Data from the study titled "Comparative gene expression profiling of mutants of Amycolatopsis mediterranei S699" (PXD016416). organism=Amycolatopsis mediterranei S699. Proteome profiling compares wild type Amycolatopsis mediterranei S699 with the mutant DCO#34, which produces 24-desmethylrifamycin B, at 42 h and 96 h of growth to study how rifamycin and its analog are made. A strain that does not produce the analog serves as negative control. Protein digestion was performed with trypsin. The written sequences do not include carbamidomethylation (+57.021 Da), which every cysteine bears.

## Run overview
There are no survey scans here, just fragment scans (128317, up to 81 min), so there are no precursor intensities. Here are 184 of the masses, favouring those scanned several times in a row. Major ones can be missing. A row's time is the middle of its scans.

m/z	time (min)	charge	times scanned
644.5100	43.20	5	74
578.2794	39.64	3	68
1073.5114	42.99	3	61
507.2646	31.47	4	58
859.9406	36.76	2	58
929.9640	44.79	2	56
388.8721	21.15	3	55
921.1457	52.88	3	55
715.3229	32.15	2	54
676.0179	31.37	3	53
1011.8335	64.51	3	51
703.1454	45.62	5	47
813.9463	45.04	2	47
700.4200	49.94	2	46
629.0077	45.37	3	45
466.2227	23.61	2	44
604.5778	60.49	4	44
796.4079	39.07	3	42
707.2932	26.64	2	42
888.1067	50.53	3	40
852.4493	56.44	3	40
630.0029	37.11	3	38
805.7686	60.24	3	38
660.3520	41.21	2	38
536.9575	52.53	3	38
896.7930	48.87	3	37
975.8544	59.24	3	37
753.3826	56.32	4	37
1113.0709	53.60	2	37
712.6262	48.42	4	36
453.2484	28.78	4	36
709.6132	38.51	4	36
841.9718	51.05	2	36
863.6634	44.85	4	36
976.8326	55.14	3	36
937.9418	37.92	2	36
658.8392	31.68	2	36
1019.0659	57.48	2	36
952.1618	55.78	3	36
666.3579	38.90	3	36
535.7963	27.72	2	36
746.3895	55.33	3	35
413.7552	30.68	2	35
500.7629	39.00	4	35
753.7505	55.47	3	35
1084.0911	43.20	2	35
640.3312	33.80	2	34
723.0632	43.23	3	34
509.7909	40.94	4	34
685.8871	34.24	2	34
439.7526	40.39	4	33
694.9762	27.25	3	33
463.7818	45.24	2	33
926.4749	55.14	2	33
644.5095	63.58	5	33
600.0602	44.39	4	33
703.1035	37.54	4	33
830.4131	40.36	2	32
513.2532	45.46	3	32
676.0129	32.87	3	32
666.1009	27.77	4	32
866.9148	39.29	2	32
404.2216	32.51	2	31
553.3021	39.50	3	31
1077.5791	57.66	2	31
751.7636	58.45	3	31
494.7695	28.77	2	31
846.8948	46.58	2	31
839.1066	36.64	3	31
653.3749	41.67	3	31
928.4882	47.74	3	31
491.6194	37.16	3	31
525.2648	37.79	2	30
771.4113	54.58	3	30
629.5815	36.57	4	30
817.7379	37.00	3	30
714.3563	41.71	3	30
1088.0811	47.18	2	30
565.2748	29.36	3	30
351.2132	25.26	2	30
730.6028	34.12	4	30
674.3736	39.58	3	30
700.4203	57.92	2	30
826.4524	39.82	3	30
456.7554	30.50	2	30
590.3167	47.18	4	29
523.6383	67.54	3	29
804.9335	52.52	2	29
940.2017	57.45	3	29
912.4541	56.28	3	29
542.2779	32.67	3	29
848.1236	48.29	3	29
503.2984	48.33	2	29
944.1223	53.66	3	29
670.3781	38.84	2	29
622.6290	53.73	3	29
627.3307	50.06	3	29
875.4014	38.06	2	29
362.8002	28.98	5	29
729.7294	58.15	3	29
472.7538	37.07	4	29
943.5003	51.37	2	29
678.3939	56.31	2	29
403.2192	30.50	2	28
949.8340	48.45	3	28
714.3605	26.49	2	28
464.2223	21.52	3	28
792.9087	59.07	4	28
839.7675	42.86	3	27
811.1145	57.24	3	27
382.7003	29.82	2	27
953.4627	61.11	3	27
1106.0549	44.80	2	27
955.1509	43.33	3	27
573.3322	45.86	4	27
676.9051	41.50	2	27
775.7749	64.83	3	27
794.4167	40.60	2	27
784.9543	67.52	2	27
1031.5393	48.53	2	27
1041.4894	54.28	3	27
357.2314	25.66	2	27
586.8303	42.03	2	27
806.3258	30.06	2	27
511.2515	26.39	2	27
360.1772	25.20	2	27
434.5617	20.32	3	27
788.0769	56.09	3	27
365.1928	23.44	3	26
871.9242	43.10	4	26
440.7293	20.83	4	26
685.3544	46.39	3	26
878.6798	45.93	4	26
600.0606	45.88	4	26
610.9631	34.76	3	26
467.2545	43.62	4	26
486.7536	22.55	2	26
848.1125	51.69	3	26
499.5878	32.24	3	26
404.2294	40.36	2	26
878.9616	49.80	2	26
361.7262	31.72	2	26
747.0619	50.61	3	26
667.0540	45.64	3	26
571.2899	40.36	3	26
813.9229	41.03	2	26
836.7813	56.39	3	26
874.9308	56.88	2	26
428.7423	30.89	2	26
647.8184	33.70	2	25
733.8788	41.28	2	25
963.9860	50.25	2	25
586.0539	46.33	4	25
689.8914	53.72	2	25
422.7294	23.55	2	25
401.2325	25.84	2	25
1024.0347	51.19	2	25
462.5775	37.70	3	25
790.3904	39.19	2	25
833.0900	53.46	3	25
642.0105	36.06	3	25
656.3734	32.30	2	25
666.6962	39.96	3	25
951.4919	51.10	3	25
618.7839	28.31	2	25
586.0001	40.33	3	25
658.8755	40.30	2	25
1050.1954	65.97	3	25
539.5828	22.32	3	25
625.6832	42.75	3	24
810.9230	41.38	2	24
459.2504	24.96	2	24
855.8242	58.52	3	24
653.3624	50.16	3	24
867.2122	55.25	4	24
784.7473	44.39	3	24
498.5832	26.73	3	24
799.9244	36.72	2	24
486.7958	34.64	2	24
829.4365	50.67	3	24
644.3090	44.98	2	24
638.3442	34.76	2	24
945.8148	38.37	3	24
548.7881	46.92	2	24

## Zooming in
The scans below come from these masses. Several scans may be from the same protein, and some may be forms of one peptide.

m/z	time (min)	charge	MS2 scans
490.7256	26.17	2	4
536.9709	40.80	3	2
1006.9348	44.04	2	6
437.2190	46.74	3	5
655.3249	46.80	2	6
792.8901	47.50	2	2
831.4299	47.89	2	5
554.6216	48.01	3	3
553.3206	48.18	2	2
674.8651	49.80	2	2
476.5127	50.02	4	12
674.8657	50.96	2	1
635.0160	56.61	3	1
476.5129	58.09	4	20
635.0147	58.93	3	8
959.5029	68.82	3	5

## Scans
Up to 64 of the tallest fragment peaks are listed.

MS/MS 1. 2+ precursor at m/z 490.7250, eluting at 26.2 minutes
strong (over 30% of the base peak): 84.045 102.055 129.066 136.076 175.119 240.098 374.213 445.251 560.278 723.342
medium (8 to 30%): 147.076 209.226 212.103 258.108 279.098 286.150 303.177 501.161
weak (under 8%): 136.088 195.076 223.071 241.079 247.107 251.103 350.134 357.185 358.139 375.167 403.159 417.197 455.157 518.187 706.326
Explained peaks:
175.119,y1 +R
303.177,y2 +Q
374.213,y3 +A
445.251,y4 +A
560.278,y5 +D
723.342,y6 +Y
258.108,b2 +EQ
286.150,y2-17
357.185,y3-17
417.197,y7-18^2
240.098,b2-18
241.079,b2-17
403.159,b3-18
518.187,b4-18
102.055,a1
251.103,internal YD-28
279.098,internal YD
350.134,internal YDA
84.045,Imm-E-18
136.076,Imm-Y
Proposed peptide: EQYDAAQR (confident)

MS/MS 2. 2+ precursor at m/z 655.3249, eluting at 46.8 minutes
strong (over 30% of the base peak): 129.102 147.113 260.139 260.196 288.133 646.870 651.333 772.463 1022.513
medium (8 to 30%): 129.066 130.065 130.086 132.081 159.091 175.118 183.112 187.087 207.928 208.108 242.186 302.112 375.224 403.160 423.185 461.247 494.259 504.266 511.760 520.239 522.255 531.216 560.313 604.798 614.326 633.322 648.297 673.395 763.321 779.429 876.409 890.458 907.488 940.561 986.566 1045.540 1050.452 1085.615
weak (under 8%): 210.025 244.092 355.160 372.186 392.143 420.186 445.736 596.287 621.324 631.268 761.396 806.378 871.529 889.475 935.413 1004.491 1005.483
Explained peaks:
147.113,y1 +K
260.196,y2 +L
375.224,y3 +D
504.266,y4 +E
651.333,y5 +F
779.429,y6 +K
907.488,y7 +Q
1022.513,y8 +D
511.760,y8^2
604.798,y9^2 +W
288.133,b2 +TW
403.160,b3 +D
531.216,b4 +Q
806.378,b6 +KF
935.413,b7 +E
1050.452,b8 +D
129.102,y1-18
130.086,y1-17
242.186,y2-18
633.322,y5-18
889.475,y7-18
890.458,y7-17
445.736,y7-17^2
1004.491,y8-18
1005.483,y8-17
596.287,y9-17^2
260.139,a2
244.092,internal DQ
302.112,internal WD
372.186,internal DQK
392.143,internal FED
520.239,internal KFED
159.091,Imm-W
Proposed peptide: TWDQKFEDLK (confident)
Probable second peptide in the scan: QPVDVVLVGTQR [z=2] - y1 175.118, y4 461.247, y5 560.313, y6 673.395, y7 772.463, y8 871.529, y9 986.566

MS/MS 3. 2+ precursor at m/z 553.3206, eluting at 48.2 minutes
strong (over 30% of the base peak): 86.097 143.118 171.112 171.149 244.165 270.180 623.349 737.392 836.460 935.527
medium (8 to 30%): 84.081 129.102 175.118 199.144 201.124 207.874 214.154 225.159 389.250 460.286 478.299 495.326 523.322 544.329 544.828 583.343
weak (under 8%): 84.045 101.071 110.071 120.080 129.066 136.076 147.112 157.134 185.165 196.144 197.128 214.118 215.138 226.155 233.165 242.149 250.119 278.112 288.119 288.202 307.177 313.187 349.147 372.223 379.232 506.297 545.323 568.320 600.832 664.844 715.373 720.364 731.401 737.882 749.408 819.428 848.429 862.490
Explained peaks:
175.118,y1 +R
288.202,y2 +I
389.250,y3 +T
460.286,y4 +A
623.349,y5 +Y
737.392,y6 +N
836.460,y7 +V
935.527,y8 +V
171.112,b2 +GI
270.180,b3 +V
372.223,y3-17
720.364,y6-17
819.428,y7-17
143.118,a2
171.149,internal VV-28
197.128,internal TI-18
199.144,internal VV
214.118,internal VN
215.138,internal TI
250.119,internal NY-28
278.112,internal NY
313.187,internal VVN
349.147,internal NYA
86.097,Imm-L/I
136.076,Imm-Y
Proposed peptide: GIVVNYATIR (confident)

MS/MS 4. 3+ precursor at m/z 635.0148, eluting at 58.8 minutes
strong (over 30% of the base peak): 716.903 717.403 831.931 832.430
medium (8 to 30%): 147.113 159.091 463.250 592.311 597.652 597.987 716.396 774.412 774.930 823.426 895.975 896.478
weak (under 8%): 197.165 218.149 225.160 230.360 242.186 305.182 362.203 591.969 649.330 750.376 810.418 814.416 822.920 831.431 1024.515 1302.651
Explained peaks:
147.113,y1 +K
218.149,y2 +A
305.182,y3 +S
362.203,y4 +G
463.250,y5 +T
649.330,y6 +W
750.376,y7 +T
716.396,y13^2
831.431,y15^2 +DD
242.186,b2 +LK
822.920,y15-17^2
225.160,b2-17
159.091,Imm-W
Proposed peptide: LKDDLRPLTTTWTGSAK (confident)

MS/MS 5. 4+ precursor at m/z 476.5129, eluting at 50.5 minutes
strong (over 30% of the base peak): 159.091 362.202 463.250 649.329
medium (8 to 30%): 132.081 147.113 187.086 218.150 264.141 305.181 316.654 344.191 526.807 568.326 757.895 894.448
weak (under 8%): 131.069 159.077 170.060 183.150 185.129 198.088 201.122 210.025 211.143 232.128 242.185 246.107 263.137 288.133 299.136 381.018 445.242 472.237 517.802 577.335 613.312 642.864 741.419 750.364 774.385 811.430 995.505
Same neutral mass as scan 4, at another charge, but 8 min earlier. The peaks in common include that scan's b2, y1, y2, y3, y4, y5 and y6.
Explained peaks:
147.113,y1 +K
218.150,y2 +A
305.181,y3 +S
362.202,y4 +G
463.250,y5 +T
232.128,y5^2
649.329,y6 +W
242.185,b2 +LK
472.237,b4 +DD
741.419,b6 +LR
526.807,b9^2 +PLT
577.335,b10^2 +T
201.122,y2-17
344.191,y4-18
445.242,y5-18
316.654,y6-17^2
517.802,b9-18^2
568.326,b10-18^2
159.077,internal TG
183.150,internal PL-28
211.143,internal PL
246.107,internal TGS
288.133,internal TW
159.091,Imm-W
Proposed peptide: LKDDLRPLTTTWTGSAK (confident)

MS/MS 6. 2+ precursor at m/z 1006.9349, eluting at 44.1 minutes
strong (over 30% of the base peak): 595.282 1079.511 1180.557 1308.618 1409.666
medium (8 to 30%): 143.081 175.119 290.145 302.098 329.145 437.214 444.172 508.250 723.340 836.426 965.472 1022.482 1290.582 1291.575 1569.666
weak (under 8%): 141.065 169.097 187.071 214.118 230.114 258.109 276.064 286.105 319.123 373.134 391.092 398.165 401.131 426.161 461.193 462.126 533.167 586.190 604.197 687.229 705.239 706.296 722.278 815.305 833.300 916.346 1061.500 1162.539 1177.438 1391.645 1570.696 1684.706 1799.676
Explained peaks:
175.119,y1 +R
290.145,y2 +D
437.214,y3 +F
508.250,y4 +A
595.282,y5 +S
723.340,y6 +Q
836.426,y7 +L
965.472,y8 +E
1022.482,y9 +G
1079.511,y10 +G
1180.557,y11 +T
1308.618,y12 +Q
1409.666,y13 +T
1684.706,y15 +DC
143.081,b2 +AA
214.118,b3 +A
329.145,b4 +D
444.172,b5 +D
604.197,b6 +C
833.300,b8 +TQ
1177.438,b12
1061.500,y10-18
1162.539,y11-18
1291.575,y12-17
1391.645,y13-18
426.161,b5-18
586.190,b6-18
815.305,b8-18
916.346,b9-18
187.071,internal AD
230.114,internal TQ
258.109,internal AAD
276.064,internal DC
302.098,internal ADD
373.134,internal AADD
391.092,internal DDC
462.126,internal ADDC
Proposed peptide: AAADDCTQTGGELQSAFDR (confident)

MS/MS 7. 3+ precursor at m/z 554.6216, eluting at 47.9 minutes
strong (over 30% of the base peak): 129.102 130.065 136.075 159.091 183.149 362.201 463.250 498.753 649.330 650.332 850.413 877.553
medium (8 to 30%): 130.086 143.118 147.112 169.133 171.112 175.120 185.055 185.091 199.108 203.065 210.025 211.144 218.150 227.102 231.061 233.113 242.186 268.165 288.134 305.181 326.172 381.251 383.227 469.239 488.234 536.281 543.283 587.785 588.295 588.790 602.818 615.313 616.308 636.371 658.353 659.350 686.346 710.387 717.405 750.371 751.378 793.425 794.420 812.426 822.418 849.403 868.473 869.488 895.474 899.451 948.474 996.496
Relative to scan 5, the neutral mass is about 241.18 Da lighter. The peaks in common include scan 5's y1, y2, y3, y4, y5 and y6. Shifted by that mass: that scan's b4 to 231.061 (b2 here).
Explained peaks:
147.112,y1 +K
218.150,y2 +A
305.181,y3 +S
362.201,y4 +G
463.250,y5 +T
649.330,y6 +W
750.371,y7 +T
231.061,b2 +DD
710.387,b6
129.102,y1-18
130.086,y1-17
793.425,b7-18
996.496,b9-17
498.753,b9-17^2
203.065,a2
159.091,Imm-W
Proposed peptide: DDLRPLTTTWTGSAK (confident)

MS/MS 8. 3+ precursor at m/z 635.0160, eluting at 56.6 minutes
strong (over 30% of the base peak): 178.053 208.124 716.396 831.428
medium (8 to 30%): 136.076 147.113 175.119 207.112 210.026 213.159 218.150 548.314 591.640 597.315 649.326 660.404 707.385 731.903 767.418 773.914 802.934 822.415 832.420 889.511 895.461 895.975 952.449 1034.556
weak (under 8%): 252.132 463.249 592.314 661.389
Same precursor as scan 4, but 2 min earlier. Recurring here: that scan's y1, y2, y5, y6, y13^2 and y15^2.
Explained peaks:
147.113,y1 +K
218.150,y2 +A
463.249,y5 +TGS
649.326,y6 +W
716.396,y13^2
773.914,y14^2 +D
831.428,y15^2 +D
895.461,y16^2 +K
597.315,y16^3
707.385,y13-18^2
822.415,y15-18^2
Proposed peptide: LKDDLRPLTTTWTGSAK (confident)

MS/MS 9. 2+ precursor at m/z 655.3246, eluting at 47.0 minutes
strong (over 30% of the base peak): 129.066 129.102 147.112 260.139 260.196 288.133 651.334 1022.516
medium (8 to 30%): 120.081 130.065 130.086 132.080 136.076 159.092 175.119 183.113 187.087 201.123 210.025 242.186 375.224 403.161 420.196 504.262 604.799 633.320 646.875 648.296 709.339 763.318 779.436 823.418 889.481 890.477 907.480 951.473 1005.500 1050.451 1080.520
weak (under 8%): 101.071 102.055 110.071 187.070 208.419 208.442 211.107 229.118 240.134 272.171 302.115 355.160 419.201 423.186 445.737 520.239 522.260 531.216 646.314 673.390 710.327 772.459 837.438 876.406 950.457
The same precursor as scan 2 and at about the same time. Recurring here: that scan's y2, y3, y4, y5, y6, y7, y8 and y9^2.
Explained peaks:
147.112,y1 +K
260.196,y2 +L
375.224,y3 +D
504.262,y4 +E
651.334,y5 +F
779.436,y6 +K
907.480,y7 +Q
1022.516,y8 +D
604.799,y9^2 +W
288.133,b2 +TW
403.161,b3 +D
531.216,b4 +Q
1050.451,b8
129.102,y1-18
130.086,y1-17
242.186,y2-18
633.320,y5-18
889.481,y7-18
445.737,y7-17^2
1005.500,y8-17
260.139,a2
646.314,prec-18^2
201.123,internal DL-28
229.118,internal DL
302.115,internal WD
520.239,internal KFED
101.071,Imm-Q
102.055,Imm-E
120.081,Imm-F
159.092,Imm-W
Proposed peptide: TWDQKFEDLK (confident)

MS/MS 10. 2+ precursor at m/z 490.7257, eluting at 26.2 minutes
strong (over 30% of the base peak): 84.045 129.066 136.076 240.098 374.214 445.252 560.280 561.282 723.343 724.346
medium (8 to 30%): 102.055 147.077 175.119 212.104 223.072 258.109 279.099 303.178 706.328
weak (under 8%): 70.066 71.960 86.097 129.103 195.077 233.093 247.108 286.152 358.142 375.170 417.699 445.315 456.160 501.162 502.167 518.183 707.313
Same precursor as scan 1 and at about the same time. Recurring here: scan 1's b2, y1, y2, y3, y4, y5 and y6.
Explained peaks:
175.119,y1 +R
303.178,y2 +Q
374.214,y3 +A
445.252,y4 +A
560.280,y5 +D
723.343,y6 +Y
258.109,b2 +EQ
286.152,y2-17
240.098,b2-18
518.183,b4-18
102.055,a1
279.099,internal YD
84.045,Imm-E-18
136.076,Imm-Y
Proposed peptide: EQYDAAQR (confident)

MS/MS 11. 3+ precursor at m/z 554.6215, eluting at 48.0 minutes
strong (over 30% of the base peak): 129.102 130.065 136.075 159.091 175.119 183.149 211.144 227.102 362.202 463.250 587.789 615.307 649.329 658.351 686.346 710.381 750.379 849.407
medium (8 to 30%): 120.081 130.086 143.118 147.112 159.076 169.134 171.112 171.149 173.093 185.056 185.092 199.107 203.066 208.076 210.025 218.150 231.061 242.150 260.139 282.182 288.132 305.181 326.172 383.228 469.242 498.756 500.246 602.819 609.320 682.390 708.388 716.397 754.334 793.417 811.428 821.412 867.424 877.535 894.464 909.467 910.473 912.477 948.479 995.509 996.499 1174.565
Same precursor as scan 7 and at about the same time. Shared peaks include scan 7's b6, y1, y2, y3, y4, y5, y6 and y7.
Explained peaks:
147.112,y1 +K
218.150,y2 +A
305.181,y3 +S
362.202,y4 +G
463.250,y5 +T
649.329,y6 +W
750.379,y7 +T
716.397,y13^2
231.061,b2 +DD
500.246,b4 +LR
710.381,b6 +PL
811.428,b7 +T
912.477,b8 +T
129.102,y1-18
130.086,y1-17
173.093,y4-17^2
793.417,b7-18
894.464,b8-18
995.509,b9-18
996.499,b9-17
498.756,b9-17^2
203.066,a2
682.390,a6
159.091,Imm-W
Proposed peptide: DDLRPLTTTWTGSAK (confident)

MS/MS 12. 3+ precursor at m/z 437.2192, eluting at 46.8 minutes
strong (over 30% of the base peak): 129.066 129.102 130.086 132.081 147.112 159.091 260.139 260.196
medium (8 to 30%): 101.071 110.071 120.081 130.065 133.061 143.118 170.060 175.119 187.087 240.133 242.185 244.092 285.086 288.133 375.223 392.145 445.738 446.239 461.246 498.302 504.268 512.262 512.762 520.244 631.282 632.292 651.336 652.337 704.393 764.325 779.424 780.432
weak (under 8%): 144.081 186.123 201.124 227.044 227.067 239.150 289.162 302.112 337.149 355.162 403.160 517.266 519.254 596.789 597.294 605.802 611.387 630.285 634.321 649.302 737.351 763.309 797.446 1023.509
Same neutral mass as scan 2, in a different charge state and at about the same time. Recurring here: that scan's b2, b3, y1, y2, y3, y4, y5 and y6.
Explained peaks:
147.112,y1 +K
260.196,y2 +L
375.223,y3 +D
504.268,y4 +E
651.336,y5 +F
779.424,y6 +K
288.133,b2 +TW
403.160,b3 +D
129.102,y1-18
130.086,y1-17
242.185,y2-18
445.738,y7-17^2
260.139,a2
392.145,internal FED
519.254,internal DQKF
101.071,Imm-Q
120.081,Imm-F
159.091,Imm-W
Proposed peptide: TWDQKFEDLK (confident)

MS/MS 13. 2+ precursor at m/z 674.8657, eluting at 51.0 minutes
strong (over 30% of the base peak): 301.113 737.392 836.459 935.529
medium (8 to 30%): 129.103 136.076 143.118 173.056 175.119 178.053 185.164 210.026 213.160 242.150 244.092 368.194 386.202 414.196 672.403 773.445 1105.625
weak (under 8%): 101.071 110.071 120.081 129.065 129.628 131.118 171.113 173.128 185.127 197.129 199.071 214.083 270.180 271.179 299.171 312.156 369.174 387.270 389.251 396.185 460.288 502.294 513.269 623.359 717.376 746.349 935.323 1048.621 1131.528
Compared with scan 3, the neutral mass is about 243.09 Da heavier. Recurring here: scan 3's y1, y3, y4, y5, y6, y7 and y8. Moved by the same mass: scan 3's b2 to 414.196 (b5 here), b3 to 513.269 (b6 here).
Explained peaks:
175.119,y1 +R
389.251,y3 +TI
460.288,y4 +A
623.359,y5 +Y
737.392,y6 +N
836.459,y7 +V
935.529,y8 +V
1048.621,y9 +I
1105.625,y10 +G
173.056,b2 +DG
244.092,b3 +A
301.113,b4 +G
414.196,b5 +I
513.269,b6 +V
271.179,y2-17
396.185,b5-18
386.202,a5
101.071,internal GA-28
129.065,internal GA
143.118,internal GI-28
171.113,internal GI
185.164,internal IV-28
213.160,internal IV
242.150,internal AGI
270.180,internal GIV
299.171,internal GAGI
136.076,Imm-Y
Proposed peptide: DGAGIVVNYATIR (confident)

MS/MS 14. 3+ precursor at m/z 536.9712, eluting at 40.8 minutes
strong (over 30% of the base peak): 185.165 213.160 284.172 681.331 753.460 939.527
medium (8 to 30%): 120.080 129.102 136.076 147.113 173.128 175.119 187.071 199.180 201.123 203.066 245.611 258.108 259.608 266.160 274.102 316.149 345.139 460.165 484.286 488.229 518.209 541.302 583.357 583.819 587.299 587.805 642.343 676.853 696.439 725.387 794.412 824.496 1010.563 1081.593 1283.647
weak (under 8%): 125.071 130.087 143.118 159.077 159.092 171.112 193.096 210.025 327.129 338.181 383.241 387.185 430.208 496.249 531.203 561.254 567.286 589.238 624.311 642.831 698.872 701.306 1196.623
Explained peaks:
147.113,y1 +K
284.172,y2 +H
383.241,y3 +V
484.286,y4 +T
583.357,y5 +V
696.439,y6 +L
753.460,y7 +G
824.496,y8 +A
939.527,y9 +D
1010.563,y10 +A
1081.593,y11 +A
541.302,y11^2
1196.623,y12 +D
1283.647,y13 +S
698.872,y14^2 +I
213.160,b2 +VL
129.102,y1-18
130.087,y1-17
266.160,y2-18
185.165,a2
143.118,internal GL-28
159.077,internal DA-28
171.112,internal GL
173.128,internal IS-28
187.071,internal DA
201.123,internal IS
203.066,internal SD
258.108,internal DAA
274.102,internal SDA
316.149,internal ISD
338.181,internal TVH
345.139,internal SDAA
387.185,internal ISDA
Proposed peptide: VLISDAADAGLVTVHK (confident)

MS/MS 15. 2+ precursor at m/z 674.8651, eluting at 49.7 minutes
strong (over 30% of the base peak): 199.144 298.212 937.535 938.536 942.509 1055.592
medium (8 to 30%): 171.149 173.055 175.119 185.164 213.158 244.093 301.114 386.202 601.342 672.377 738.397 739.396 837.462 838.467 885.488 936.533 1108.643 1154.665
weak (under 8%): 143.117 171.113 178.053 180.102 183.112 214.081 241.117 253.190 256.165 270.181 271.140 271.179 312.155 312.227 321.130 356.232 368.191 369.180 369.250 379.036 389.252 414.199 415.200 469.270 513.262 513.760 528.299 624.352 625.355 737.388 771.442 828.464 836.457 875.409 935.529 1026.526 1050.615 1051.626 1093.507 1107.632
The same precursor as scan 13. The peaks in common include that scan's b4, b5, b6, y1, y3, y6, y7 and y8.
Explained peaks:
175.119,y1 +R
389.252,y3 +TI
737.388,y6 +NYA
836.457,y7 +V
935.529,y8 +V
173.055,b2 +DG
244.093,b3 +A
301.114,b4 +G
414.199,b5 +I
513.262,b6 +V
271.179,y2-17
386.202,a5
Proposed peptide: DGAGIVVNYATIR (fairly confident)

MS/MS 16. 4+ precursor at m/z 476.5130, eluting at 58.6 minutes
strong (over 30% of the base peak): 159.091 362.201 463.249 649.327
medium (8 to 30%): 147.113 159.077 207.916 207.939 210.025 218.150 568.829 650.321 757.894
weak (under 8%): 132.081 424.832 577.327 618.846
Same neutral mass as scan 4, at another charge and at about the same time. The peaks in common include scan 4's y1, y2, y4, y5 and y6.
Explained peaks:
147.113,y1 +K
218.150,y2 +A
362.201,y4 +GS
463.249,y5 +T
649.327,y6 +W
577.327,b10^2
618.846,b11-18^2
159.077,internal TG
159.091,Imm-W
Proposed peptide: LKDDLRPLTTTWTGSAK (fairly confident)

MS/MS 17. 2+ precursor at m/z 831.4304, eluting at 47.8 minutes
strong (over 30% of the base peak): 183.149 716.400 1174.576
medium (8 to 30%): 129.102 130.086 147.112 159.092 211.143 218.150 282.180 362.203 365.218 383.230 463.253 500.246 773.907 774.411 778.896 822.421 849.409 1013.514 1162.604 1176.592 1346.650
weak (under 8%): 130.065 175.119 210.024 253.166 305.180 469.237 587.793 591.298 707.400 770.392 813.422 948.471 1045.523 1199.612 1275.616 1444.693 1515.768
The same neutral mass as scan 7, in a different charge state and at about the same time. The peaks in common include scan 7's y1, y2, y3, y4 and y5.
Explained peaks:
147.112,y1 +K
218.150,y2 +A
305.180,y3 +S
362.203,y4 +G
463.253,y5 +T
1162.604,y11
716.400,y13^2 +LR
773.907,y14^2 +D
500.246,b4
1013.514,b9
1199.612,b10 +W
1444.693,b13 +TGS
1515.768,b14 +A
129.102,y1-18
130.086,y1-17
707.400,y13-18^2
591.298,b10-18^2
822.421,prec-18^2
183.149,internal PL-28
211.143,internal PL
159.092,Imm-W
774.411,y14^2 iso1
Proposed peptide: DDLRPLTTTWTGSAK (confident)

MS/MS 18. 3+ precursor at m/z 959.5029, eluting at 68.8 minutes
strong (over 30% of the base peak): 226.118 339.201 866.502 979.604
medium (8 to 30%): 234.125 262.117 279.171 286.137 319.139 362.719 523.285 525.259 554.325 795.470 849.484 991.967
Explained peaks:
279.171,y2 +LF
795.470,b8
866.502,b9 +A
979.604,b10 +L
523.285,b5-17
849.484,b9-17
226.118,internal PQ
286.137,internal VEG
339.201,internal LPQ
Proposed peptide: QVLAQIAAALPQIADGYQSTDSAVEGLF (tentative)

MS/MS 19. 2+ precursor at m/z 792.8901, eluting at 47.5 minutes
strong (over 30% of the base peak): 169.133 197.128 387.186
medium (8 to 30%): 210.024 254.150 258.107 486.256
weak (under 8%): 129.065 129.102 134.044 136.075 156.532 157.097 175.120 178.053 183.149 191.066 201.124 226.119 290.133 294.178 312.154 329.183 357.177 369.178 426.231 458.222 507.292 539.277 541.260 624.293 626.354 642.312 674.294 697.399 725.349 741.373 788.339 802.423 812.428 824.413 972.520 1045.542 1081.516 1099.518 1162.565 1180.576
Explained peaks: -
Proposed peptide: no reliable match

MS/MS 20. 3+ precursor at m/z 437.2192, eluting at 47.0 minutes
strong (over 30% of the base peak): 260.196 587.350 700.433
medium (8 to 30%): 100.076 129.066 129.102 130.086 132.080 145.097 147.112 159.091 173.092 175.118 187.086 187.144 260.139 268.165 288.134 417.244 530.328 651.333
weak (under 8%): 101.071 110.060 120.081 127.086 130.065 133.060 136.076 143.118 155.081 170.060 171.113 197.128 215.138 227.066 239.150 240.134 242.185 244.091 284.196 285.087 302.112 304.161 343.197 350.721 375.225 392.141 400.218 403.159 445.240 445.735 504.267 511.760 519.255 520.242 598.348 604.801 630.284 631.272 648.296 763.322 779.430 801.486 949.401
The same precursor as scan 12 and at about the same time. The peaks in common include that scan's b2, b3, y1, y2, y3, y4, y5 and y6.
Explained peaks:
147.112,y1 +K
260.196,y2 +L
375.225,y3 +D
504.267,y4 +E
651.333,y5 +F
779.430,y6 +K
511.760,y8^2 +DQ
604.801,y9^2 +W
288.134,b2 +TW
403.159,b3 +D
129.102,y1-18
130.086,y1-17
242.185,y2-18
445.240,y7-18^2
445.735,y7-17^2
260.139,a2
519.255,internal DQKF
520.242,internal KFED
101.071,Imm-Q
120.081,Imm-F
159.091,Imm-W
Proposed peptide: TWDQKFEDLK (confident)
Probable second peptide in the scan: ATLGILER [z=2] - b2 173.092, y1 175.118, y2 304.161, b4 343.197, y3 417.244, y4 530.328, y5 587.350, y6 700.433, y7 801.486

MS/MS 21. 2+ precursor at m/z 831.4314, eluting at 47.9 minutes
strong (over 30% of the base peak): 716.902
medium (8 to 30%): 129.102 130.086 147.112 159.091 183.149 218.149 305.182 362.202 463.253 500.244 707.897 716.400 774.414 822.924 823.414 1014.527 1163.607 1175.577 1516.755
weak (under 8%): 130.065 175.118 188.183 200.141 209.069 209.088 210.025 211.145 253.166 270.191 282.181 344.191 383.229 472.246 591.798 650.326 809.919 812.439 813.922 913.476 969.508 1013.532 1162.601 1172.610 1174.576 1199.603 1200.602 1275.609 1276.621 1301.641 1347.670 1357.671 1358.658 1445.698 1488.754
The same precursor as scan 17 and at about the same time. Shared peaks include that scan's b10, y1, y2, y3, y4, y5, y11 and y13^2.
Explained peaks:
147.112,y1 +K
218.149,y2 +A
305.182,y3 +S
362.202,y4 +G
463.253,y5 +T
1162.601,y11
716.400,y13^2 +LR
500.244,b4
1013.532,b9
1199.603,b10 +W
1357.671,b12 +TG
129.102,y1-18
130.086,y1-17
344.191,y4-18
707.897,y13-17^2
591.798,b10-17^2
822.924,prec-17^2
159.091,Imm-W
Proposed peptide: DDLRPLTTTWTGSAK (confident)

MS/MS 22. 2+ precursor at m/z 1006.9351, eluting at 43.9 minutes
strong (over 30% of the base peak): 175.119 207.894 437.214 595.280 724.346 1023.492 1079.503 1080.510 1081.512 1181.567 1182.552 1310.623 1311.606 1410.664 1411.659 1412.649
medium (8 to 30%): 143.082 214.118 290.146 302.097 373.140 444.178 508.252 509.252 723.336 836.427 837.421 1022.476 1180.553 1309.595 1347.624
Same precursor as scan 6 and at about the same time. Recurring here: that scan's y3, y4, y5, y6, y7, y9, y10 and y11.
Explained peaks:
175.119,y1 +R
290.146,y2 +D
437.214,y3 +F
508.252,y4 +A
595.280,y5 +S
723.336,y6 +Q
836.427,y7 +L
1022.476,y9 +GE
1079.503,y10 +G
1180.553,y11 +T
143.082,b2 +AA
214.118,b3 +A
444.178,b5 +DD
302.097,internal ADD
Proposed peptide: AAADDCTQTGGELQSAFDR (confident)

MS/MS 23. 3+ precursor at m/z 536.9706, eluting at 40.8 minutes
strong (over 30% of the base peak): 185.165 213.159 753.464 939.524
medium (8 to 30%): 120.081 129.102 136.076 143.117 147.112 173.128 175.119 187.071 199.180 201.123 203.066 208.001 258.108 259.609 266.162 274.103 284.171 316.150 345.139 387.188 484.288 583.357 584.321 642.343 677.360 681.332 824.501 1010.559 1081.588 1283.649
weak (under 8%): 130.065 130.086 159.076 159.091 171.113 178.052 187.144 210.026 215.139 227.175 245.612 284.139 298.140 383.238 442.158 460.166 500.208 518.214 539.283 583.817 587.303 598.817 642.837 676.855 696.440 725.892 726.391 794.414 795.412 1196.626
Same precursor as scan 14 and at about the same time. The peaks in common include that scan's y6, y7, y8, y9, y10, y11, y12 and y13.
Explained peaks:
147.112,y1 +K
284.171,y2 +H
383.238,y3 +V
484.288,y4 +T
583.357,y5 +V
696.440,y6 +L
753.464,y7 +G
824.501,y8 +A
939.524,y9 +D
1010.559,y10 +A
1081.588,y11 +A
1196.626,y12 +D
598.817,y12^2
1283.649,y13 +S
213.159,b2 +VL
129.102,y1-18
130.086,y1-17
266.162,y2-18
185.165,a2
143.117,internal GL-28
159.076,internal DA-28
171.113,internal GL
173.128,internal IS-28
187.071,internal DA
199.180,internal LI-28
201.123,internal IS
203.066,internal SD
227.175,internal LI
258.108,internal DAA
274.103,internal SDA
298.140,internal ISD-18
316.150,internal ISD
345.139,internal SDAA
387.188,internal ISDA
Proposed peptide: VLISDAADAGLVTVHK (confident)

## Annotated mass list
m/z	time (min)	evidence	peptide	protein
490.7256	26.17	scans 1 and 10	EQYDAAQR	ESAT-6-like protein (A0A9R0NRC7)
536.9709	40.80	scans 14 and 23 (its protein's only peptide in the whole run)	VLISDAADAGLVTVHK	DUF742 domain-containing protein (A0A9R0U7Z3) (rests on one peptide)
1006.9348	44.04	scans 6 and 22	AAADDCTQTGGELQSAFDR	ESAT-6-like protein (A0A9R0NRC7)
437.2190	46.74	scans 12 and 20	TWDQKFEDLK	ESAT-6-like protein (A0A9R0NRC7)
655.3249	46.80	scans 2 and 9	TWDQKFEDLK	ESAT-6-like protein (A0A9R0NRC7)
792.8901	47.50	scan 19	no label	-
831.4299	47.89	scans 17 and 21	DDLRPLTTTWTGSAK	ESAT-6-like protein (A0A9R0NRC7)
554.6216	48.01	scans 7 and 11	DDLRPLTTTWTGSAK	ESAT-6-like protein (A0A9R0NRC7)
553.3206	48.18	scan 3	GIVVNYATIR	ESAT-6-like protein (A0A9R0NRC7)
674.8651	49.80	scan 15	DGAGIVVNYATIR	ESAT-6-like protein (A0A9R0NRC7)
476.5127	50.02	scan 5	LKDDLRPLTTTWTGSAK	ESAT-6-like protein (A0A9R0NRC7)
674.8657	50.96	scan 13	DGAGIVVNYATIR	ESAT-6-like protein (A0A9R0NRC7)
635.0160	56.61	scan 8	LKDDLRPLTTTWTGSAK	ESAT-6-like protein (A0A9R0NRC7)
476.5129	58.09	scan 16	LKDDLRPLTTTWTGSAK	ESAT-6-like protein (A0A9R0NRC7)
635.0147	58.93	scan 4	LKDDLRPLTTTWTGSAK	ESAT-6-like protein (A0A9R0NRC7)
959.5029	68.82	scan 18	QVLAQIAAALPQIADGYQSTDSAVEGLF (uncertain)	ESAT-6-like protein (A0A9R0NRC7), if the peptide is right

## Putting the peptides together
- Scans 1, 2, 3, 4, 5, 6, 7, 8, 9, 10, 11, 12, 13, 15, 16, 17, 20, 21 and 22: 7 peptides of ESAT-6-like protein (RAM_03690, A0A9R0NRC7). These scans cover residues 3-69 of its 97 residues. Scan 18 may belong here too.